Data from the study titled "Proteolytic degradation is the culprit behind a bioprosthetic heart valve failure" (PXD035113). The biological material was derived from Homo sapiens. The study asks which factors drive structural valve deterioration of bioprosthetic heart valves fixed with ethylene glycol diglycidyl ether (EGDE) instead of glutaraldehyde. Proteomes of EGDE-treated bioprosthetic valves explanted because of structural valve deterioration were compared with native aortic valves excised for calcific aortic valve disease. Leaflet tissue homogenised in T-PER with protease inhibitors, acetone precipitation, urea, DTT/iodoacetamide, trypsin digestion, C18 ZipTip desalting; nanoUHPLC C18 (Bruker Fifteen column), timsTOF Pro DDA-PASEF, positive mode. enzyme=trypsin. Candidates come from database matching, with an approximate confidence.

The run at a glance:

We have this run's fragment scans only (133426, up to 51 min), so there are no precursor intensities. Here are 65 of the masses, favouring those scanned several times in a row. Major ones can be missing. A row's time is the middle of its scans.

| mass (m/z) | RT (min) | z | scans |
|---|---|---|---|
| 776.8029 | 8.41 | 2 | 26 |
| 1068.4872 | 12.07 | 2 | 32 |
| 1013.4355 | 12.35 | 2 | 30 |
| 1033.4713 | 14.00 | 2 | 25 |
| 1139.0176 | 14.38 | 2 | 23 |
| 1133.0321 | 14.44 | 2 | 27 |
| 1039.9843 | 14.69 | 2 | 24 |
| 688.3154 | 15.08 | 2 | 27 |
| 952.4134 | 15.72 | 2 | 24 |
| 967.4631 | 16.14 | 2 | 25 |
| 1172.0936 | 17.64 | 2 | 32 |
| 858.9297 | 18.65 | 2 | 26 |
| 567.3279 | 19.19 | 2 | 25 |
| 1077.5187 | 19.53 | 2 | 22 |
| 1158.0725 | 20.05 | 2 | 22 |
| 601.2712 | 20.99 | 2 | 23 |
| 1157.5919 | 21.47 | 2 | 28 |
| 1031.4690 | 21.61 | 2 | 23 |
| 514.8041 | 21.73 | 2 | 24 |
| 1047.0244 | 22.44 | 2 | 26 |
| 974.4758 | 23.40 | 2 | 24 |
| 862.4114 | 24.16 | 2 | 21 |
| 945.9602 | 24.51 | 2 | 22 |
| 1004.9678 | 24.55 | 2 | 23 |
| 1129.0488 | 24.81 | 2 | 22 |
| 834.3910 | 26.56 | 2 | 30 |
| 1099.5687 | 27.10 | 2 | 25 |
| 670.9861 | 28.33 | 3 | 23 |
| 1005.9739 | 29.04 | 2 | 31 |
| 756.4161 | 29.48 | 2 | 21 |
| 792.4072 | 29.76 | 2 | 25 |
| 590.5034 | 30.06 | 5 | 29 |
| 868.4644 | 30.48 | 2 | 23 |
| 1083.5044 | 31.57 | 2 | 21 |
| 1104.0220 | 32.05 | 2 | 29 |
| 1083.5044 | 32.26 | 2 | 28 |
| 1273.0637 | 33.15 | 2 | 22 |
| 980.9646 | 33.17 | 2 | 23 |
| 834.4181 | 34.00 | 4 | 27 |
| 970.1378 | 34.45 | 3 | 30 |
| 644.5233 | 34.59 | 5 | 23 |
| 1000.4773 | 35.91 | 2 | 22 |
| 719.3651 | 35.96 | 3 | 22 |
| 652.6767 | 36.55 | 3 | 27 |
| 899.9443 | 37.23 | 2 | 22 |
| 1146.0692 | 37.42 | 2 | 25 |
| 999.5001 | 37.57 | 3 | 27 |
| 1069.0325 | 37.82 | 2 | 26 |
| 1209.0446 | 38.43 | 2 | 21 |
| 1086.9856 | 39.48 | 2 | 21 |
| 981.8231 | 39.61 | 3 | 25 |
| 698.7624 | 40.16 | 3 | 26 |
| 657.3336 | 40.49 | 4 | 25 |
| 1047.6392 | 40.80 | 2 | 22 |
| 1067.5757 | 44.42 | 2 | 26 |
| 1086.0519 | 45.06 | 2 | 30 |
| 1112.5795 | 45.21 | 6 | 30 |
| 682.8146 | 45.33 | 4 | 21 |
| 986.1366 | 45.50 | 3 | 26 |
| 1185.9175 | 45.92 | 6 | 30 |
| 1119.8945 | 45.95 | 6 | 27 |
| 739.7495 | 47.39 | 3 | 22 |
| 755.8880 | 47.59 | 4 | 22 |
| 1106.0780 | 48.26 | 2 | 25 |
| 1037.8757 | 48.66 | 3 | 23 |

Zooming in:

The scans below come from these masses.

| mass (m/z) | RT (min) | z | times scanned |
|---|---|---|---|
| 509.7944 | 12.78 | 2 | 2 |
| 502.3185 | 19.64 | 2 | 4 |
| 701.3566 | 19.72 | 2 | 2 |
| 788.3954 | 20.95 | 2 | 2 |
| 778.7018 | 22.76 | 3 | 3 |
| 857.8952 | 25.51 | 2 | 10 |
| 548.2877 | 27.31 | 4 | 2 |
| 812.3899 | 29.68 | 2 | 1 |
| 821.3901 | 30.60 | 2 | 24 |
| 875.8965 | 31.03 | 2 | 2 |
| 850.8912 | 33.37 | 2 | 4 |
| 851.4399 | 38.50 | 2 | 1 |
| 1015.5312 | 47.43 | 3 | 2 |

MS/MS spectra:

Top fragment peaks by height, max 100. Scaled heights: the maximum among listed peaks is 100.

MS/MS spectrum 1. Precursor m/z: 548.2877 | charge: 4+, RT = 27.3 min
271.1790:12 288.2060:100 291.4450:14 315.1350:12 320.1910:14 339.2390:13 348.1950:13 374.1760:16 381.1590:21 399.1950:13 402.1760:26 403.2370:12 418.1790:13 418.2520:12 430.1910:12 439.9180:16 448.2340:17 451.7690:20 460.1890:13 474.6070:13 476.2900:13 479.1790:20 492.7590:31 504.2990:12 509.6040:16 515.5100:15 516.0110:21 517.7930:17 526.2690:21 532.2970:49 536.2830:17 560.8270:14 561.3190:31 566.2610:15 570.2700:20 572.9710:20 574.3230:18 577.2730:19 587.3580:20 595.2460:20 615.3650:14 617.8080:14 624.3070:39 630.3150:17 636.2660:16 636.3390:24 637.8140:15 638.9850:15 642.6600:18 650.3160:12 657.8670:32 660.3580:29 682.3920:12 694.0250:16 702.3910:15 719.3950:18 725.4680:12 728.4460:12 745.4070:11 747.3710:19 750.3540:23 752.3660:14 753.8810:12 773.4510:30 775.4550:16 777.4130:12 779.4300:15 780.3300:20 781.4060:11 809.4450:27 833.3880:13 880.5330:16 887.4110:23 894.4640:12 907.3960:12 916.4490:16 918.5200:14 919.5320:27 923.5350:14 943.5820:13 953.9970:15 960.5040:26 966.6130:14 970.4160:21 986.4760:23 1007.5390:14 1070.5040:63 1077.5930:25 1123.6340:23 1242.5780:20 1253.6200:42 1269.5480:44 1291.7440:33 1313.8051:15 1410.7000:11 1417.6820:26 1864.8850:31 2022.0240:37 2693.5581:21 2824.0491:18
Annotation:
288.21	y2 +LR
403.24	y3 +D
660.36	y5 +EK
773.45	y6 +L
1007.54	y8 +SF
560.83	y9^2 +L
657.87	y11^2 +GH
747.37	b8
1070.50	b11 +EGH
1417.68	b14 +LSF
894.46	b17^2 +LEK
271.18	y2-17
Ranking:
- LGPHAGDVEGHLSFLEKDLR - fairly confident

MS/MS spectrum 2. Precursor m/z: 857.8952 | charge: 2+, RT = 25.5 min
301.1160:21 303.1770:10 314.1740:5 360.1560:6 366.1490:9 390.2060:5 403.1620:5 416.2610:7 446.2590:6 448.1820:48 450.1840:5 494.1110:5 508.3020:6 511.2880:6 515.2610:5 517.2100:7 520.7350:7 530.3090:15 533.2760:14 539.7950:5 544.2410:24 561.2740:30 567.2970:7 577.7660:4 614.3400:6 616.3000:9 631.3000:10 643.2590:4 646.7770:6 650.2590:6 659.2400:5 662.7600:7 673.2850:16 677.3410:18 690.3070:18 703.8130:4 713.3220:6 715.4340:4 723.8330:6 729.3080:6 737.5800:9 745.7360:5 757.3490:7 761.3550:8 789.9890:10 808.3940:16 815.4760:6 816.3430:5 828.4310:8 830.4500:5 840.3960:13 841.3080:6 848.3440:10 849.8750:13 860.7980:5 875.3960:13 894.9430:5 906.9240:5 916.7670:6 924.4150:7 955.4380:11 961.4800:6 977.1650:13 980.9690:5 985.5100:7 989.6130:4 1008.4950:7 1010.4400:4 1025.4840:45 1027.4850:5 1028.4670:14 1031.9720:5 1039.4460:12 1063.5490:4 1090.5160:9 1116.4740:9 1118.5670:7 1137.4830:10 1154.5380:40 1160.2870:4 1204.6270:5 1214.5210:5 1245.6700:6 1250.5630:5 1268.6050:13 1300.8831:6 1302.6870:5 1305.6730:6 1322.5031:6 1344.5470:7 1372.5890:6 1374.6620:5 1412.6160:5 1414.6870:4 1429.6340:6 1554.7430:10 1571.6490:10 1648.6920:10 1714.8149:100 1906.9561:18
Annotation:
303.18	y2 +QR
416.26	y3 +L
530.31	y4 +N
677.34	y5 +M(+15.99)
840.40	y6 +Y
1025.48	y8 +AN
1154.54	y9 +E
577.77	y9^2
1414.69	y11 +FL
301.12	b3 +(+57.02)-AGD
448.18	b4 +F
561.27	b5 +L
690.31	b6 +E
761.36	b7 +A
875.40	b8 +N
1412.62	b12
961.48	y8-64
1137.48	y9-17
1250.56	y10-17
533.28	a5
314.17	internal LEA
390.21	internal FLE
Ranking:
- (+57.02)-AGDFLEANYM(+15.99)NLQR - tentative
- AGD(+57.02)FLEANYM(+15.99)NLQR - doubtful

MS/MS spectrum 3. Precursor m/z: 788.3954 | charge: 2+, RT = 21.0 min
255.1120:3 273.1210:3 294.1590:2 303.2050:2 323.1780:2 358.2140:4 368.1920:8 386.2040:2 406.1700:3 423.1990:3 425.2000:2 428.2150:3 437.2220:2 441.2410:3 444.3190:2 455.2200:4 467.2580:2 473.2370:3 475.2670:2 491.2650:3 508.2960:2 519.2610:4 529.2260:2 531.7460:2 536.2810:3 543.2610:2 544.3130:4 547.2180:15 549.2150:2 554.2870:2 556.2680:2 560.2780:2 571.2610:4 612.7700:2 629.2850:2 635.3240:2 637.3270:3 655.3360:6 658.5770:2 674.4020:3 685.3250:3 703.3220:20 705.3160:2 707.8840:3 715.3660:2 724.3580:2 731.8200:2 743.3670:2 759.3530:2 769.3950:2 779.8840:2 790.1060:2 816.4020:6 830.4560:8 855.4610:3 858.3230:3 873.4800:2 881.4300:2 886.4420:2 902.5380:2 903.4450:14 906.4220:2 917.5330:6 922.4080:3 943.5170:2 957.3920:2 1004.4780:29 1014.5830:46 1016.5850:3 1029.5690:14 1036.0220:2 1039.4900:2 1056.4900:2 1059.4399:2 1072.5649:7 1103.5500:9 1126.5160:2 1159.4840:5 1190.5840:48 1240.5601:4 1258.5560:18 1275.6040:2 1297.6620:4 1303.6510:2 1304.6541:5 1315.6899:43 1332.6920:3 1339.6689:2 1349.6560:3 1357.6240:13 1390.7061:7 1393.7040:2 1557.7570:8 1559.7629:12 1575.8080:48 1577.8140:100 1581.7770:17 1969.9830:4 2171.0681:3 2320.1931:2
Annotation:
547.22	y5
703.32	y6 +R
816.40	y7 +I
903.45	y8 +S
1004.48	y9 +T
1103.55	y10 +V
1190.58	y11 +S
1303.65	y12 +I
1390.71	y13 +S
273.12	b3 +GQS
386.20	b4 +I
473.24	b5 +S
873.48	b9
1029.57	b10 +R
255.11	b3-18
368.19	b4-18
455.22	b5-18
554.29	b6-18
655.34	b7-18
743.37	b8-17
855.46	b9-18
635.32	b12-17^2
1339.67	b13-18
779.88	p-17^2
Ranking:
- GQSISVTSIRPC(+57.02)AAE - confident

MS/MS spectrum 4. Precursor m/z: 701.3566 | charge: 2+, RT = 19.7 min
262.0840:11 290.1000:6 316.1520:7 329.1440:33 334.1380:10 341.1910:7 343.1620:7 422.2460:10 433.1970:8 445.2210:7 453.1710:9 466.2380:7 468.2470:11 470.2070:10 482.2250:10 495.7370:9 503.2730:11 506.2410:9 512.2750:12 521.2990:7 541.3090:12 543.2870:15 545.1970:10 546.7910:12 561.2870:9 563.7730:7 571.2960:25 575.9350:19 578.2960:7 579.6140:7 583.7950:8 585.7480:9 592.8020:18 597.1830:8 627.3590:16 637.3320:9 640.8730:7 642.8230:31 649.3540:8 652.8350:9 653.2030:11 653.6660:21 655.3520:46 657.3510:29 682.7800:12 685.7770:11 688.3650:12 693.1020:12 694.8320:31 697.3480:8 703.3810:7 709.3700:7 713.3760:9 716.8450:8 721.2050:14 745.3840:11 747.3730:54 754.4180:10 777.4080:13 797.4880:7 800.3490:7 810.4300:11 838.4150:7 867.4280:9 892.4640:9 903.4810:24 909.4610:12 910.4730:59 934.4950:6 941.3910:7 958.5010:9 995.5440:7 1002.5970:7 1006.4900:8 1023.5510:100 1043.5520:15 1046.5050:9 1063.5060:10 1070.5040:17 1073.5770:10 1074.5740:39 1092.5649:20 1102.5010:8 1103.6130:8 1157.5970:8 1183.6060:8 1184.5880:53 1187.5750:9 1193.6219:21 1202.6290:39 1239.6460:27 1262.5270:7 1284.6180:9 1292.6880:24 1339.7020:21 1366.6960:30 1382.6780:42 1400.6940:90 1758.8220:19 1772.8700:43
Annotation:
747.37	y7
903.48	y8 +R
1073.58	y10 +GL
1202.63	y11 +E
329.14	b3 +AQE
655.35	b6 +GLR
910.47	b9 +PGT
1023.55	b10 +L
512.28	b10^2
1183.61	b11 +C(+57.02)
1284.62	b12 +T
642.82	b12^2
1184.59	y11-18
592.80	y11-18^2
482.23	b5-17
637.33	b6-18
892.46	b9-18
503.27	b10-18^2
583.80	b11-17^2
627.36	a6
Ranking:
- AQEGLRPGTLC(+57.02)TV - fairly confident

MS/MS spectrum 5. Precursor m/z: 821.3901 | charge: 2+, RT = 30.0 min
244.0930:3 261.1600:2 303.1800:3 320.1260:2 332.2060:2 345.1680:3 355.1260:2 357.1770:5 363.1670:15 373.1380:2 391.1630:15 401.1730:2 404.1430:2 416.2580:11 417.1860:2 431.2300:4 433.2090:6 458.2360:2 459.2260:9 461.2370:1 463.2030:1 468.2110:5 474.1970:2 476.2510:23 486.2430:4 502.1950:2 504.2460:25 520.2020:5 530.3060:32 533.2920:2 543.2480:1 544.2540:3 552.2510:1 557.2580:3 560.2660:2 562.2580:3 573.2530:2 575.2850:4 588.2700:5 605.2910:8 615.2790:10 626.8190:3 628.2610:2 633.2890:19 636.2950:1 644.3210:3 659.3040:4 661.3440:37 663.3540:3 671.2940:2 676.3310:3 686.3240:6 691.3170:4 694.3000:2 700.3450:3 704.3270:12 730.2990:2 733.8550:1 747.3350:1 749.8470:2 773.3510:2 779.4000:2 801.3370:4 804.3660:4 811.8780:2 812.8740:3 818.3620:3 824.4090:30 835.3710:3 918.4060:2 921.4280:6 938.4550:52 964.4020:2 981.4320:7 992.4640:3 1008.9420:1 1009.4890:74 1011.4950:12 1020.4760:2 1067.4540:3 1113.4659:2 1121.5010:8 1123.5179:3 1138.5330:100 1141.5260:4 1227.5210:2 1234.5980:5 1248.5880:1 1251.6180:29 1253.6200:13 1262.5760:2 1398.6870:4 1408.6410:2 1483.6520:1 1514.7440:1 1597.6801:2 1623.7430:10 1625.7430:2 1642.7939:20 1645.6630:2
Annotation:
303.18	y2 +QR
416.26	y3 +L
530.31	y4 +N
661.34	y5 +M
824.41	y6 +Y
938.46	y7 +N
1009.49	y8 +A
1138.53	y9 +E
1251.62	y10 +L
1398.69	y11 +F
244.09	b3 +AGD
391.16	b4 +F
504.25	b5 +L
633.29	b6 +E
704.33	b7 +A
818.36	b8 +N
981.43	b9 +Y
644.32	y5-17
921.43	y7-17
992.46	y8-17
1121.50	y9-17
1234.60	y10-17
615.28	b6-18
801.34	b8-17
964.40	b9-17
363.17	a4
476.25	a5
605.29	a6
676.33	a7
812.87	p-17^2
261.16	internal FL
320.13	internal GDF
433.21	internal GDFL
461.24	internal FLEA
Ranking:
- AGDFLEANYMNLQR - confident

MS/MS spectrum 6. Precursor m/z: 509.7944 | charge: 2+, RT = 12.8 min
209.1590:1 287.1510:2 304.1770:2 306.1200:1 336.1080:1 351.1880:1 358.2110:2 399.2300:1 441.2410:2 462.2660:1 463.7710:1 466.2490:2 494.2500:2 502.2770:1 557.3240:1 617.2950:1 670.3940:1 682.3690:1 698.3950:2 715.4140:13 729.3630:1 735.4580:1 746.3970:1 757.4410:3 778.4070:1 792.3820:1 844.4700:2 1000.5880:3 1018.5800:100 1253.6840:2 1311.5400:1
Annotation:
462.27	y4
715.41	y7 +PGV
358.21	y7^2
304.18	b2 +FR
557.32	b5 +PGV
670.39	b6 +L
757.44	b7 +S
844.47	b8 +S
698.40	y7-17
287.15	b2-17
1018.58	p
Ranking:
- FRPGVLSSR - confident

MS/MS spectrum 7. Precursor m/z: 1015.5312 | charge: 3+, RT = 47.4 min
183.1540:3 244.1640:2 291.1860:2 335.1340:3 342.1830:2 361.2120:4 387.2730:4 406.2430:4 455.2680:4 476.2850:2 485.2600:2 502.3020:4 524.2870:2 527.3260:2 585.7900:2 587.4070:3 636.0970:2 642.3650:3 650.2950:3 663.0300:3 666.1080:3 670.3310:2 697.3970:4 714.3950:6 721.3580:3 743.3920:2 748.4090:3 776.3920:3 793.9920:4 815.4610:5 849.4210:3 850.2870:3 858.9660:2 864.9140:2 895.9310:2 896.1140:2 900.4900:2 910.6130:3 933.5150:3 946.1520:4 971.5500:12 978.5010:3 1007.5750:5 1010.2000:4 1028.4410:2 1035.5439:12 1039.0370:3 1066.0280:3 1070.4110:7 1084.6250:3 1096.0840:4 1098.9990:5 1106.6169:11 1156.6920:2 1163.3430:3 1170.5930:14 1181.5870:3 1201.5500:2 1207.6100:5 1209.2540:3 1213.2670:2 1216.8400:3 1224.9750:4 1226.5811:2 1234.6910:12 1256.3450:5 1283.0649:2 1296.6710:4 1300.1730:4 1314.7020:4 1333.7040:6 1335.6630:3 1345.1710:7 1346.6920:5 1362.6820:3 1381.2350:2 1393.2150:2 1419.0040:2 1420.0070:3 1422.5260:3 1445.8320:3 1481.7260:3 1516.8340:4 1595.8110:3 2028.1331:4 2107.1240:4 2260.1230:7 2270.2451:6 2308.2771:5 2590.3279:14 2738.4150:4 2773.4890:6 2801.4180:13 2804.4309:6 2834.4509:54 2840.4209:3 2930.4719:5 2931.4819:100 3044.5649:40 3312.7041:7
Annotation:
244.16	y2 +PK
815.46	y8
971.55	y10 +GV
1084.63	y11 +L
1170.59	y22^2
2590.33	y24 +SY
2834.45	y26 +PF
2931.48	y27 +P
455.27	b4
776.39	b7 +SYA
1595.81	b14
2801.42	b26
524.29	b5-18
3044.56	p
342.18	internal PPF
Ranking:
- LPPFSYAYTELEAIMYALGVGASIKDPK - fairly confident

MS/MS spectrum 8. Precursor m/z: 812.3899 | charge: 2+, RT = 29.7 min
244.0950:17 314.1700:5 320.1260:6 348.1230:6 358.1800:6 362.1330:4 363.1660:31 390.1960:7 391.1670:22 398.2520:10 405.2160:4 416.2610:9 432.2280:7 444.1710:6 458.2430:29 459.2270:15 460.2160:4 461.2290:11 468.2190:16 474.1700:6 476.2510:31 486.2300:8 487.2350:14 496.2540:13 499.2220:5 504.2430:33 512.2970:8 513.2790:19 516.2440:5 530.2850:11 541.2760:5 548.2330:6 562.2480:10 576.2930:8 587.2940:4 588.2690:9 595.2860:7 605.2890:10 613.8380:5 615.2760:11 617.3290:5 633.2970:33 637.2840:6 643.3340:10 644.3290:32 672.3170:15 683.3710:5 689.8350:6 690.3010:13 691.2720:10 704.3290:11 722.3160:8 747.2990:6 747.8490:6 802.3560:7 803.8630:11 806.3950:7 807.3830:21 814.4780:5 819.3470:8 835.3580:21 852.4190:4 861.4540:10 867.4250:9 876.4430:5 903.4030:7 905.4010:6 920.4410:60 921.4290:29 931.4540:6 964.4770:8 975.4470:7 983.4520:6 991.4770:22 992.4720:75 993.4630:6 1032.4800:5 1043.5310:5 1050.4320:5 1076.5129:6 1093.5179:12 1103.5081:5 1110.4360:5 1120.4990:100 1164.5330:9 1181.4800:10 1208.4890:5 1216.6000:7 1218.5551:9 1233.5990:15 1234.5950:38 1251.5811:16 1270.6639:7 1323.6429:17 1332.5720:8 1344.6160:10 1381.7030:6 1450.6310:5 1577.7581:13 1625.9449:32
Annotation: -
Ranking: unidentified

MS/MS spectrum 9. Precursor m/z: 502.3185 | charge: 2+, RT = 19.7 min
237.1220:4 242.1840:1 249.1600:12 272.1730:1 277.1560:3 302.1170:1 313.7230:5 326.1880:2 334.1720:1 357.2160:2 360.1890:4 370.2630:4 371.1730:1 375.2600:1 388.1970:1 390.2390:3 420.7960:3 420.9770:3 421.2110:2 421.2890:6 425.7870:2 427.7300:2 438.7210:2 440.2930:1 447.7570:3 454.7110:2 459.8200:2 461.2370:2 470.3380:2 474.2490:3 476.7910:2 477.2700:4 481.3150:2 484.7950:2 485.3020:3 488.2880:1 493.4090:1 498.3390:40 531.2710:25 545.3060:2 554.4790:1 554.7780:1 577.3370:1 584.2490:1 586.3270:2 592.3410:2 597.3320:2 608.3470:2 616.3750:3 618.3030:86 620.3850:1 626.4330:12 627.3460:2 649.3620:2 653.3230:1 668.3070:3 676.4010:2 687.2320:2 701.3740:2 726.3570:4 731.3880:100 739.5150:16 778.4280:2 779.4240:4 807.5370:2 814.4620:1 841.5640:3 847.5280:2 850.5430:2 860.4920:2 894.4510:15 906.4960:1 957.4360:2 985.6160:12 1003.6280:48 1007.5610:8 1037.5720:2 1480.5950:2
Annotation:
498.34	y4
626.43	y5 +K
313.72	y5^2
739.52	y6 +L
370.26	y6^2
481.32	y4-17
360.19	b3-18
488.29	b4-18
586.33	b5-17
237.12	a2
1003.63	p
Ranking:
- YTLKPLLR - fairly confident

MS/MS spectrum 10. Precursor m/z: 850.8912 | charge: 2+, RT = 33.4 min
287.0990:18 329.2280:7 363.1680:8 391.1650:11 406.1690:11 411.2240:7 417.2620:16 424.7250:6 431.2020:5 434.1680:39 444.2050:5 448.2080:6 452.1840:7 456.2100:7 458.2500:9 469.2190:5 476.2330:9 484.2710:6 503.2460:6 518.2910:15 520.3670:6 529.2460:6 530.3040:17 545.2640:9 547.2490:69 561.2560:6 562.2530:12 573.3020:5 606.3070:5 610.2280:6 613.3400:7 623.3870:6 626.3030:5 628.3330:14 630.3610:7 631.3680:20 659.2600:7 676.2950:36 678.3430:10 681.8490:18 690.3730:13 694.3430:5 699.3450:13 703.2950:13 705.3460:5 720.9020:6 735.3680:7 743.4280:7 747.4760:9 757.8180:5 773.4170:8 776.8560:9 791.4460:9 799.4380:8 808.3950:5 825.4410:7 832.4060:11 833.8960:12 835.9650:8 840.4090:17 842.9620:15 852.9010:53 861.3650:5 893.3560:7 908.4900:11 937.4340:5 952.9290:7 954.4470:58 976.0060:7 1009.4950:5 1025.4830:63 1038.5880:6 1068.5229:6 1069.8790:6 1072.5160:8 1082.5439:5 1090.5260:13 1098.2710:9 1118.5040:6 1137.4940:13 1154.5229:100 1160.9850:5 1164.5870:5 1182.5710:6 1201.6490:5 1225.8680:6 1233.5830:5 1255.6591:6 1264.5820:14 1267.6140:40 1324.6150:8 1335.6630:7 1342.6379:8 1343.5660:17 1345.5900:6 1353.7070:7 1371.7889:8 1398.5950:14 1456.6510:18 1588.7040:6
Annotation:
530.30	y4
840.41	y6 +YM(+15.99)
954.45	y7 +N
1025.48	y8 +A
1154.52	y9 +E
1267.61	y10 +L
287.10	b3 +(+43.01)-AGD
434.17	b4 +F
547.25	b5 +L
676.30	b6 +E
861.37	b8 +AN
1398.60	b12
613.34	y5-64
937.43	y7-17
469.22	y7-17^2
1090.53	y9-64
1137.49	y9-17
529.25	b5-18
406.17	a4
Ranking:
- (+43.01)-AGDFLEANYM(+15.99)NLQR - fairly confident

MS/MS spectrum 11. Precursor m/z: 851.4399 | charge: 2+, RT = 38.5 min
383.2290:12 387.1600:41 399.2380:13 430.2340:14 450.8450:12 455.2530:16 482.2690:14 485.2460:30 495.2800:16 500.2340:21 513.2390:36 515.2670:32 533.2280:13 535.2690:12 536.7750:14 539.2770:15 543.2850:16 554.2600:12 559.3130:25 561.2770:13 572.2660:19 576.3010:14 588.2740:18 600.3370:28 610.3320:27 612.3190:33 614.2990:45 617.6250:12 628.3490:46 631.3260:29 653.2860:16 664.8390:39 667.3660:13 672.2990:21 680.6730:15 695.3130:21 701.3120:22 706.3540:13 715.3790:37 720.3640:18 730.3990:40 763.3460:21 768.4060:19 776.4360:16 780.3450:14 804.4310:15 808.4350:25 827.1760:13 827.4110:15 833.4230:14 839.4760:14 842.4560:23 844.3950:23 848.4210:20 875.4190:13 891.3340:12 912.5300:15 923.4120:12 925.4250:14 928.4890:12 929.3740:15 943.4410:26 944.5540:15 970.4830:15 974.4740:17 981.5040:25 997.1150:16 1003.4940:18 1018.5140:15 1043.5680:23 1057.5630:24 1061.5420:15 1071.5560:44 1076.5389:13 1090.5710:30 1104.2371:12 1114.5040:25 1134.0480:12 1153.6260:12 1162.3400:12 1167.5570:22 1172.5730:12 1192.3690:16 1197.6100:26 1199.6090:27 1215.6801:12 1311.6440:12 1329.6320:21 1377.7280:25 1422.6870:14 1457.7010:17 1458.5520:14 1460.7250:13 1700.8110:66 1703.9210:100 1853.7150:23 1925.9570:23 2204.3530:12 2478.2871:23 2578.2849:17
Annotation:
631.33	y5
730.40	y6 +V
515.27	b4
628.35	b5 +L
715.38	b6 +S
1071.56	b9 +EQV
1199.61	b10 +Q
1457.70	b12 +EE
614.30	y5-17
970.48	y8-17
610.33	b5-18
1311.64	b11-17
Ranking:
- WVQTLSEQVQEELL - confident

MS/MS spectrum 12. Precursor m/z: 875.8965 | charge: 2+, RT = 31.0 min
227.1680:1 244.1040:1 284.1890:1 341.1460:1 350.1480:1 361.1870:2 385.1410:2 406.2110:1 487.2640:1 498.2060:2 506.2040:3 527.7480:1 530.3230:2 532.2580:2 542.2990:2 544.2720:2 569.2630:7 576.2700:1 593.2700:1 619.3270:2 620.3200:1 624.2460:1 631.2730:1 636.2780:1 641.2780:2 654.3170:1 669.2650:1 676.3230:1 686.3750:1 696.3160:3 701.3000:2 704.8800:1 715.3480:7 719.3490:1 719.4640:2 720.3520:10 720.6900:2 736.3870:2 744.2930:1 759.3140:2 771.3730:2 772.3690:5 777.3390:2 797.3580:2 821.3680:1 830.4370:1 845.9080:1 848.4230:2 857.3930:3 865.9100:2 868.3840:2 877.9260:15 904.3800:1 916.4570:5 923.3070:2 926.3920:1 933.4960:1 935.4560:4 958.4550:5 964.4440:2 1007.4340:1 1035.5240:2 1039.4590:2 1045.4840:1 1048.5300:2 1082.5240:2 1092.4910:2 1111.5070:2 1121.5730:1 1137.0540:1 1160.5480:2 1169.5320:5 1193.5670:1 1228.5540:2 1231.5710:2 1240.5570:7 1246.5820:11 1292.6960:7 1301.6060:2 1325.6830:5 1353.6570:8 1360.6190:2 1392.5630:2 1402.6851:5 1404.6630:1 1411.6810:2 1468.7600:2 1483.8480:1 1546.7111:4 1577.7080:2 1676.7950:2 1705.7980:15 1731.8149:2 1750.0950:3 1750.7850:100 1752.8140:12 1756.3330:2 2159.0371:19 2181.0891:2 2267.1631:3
Annotation:
619.33	y6
720.35	y7 +T
848.42	y8 +Q
935.46	y9 +S
1082.52	y10 +F
1360.62	y12 +DY
1546.71	y13 +W
506.20	b4
669.27	b5 +Y
1228.55	y11-17
1750.79	p
Ranking:
- GFWDYFSQTSGDKGR - fairly confident
Likely interfering peptide: YWTAANSWGPAWGER, charge 2, m/z 876.40; its peaks: b2 350.15, b5 593.27, y6 715.35, y8 958.46, y9 1045.48, y12 1301.61

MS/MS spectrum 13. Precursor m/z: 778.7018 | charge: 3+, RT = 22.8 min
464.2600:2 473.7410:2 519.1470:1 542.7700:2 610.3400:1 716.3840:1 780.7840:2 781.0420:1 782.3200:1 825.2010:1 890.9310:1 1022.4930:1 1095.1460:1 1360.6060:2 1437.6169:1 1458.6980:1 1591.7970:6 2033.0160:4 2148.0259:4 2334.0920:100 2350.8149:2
Annotation:
473.74	y8^2
2033.02	y18
2148.03	y19 +D
519.15	b5
2334.09	p
Ranking:
- ADDGC(+57.02)PKPPEIAHGYVEHSVR - tentative

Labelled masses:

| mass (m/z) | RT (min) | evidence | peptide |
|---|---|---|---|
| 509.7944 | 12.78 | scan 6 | FRPGVLSSR |
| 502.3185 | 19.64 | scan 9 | YTLKPLLR |
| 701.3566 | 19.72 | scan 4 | AQEGLRPGTLC(+57.02)TV |
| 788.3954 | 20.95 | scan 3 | GQSISVTSIRPC(+57.02)AAE |
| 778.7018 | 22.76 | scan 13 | ADDGC(+57.02)PKPPEIAHGYVEHSVR (uncertain) |
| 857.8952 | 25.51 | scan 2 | (+57.02)-AGDFLEANYM(+15.99)NLQR (uncertain) |
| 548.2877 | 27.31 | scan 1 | LGPHAGDVEGHLSFLEKDLR |
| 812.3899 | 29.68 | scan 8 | unknown |
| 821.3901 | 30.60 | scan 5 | AGDFLEANYMNLQR |
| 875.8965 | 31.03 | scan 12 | GFWDYFSQTSGDKGR |
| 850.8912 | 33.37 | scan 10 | (+43.01)-AGDFLEANYM(+15.99)NLQR |
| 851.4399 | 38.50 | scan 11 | WVQTLSEQVQEELL |
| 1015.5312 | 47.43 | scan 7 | LPPFSYAYTELEAIMYALGVGASIKDPK |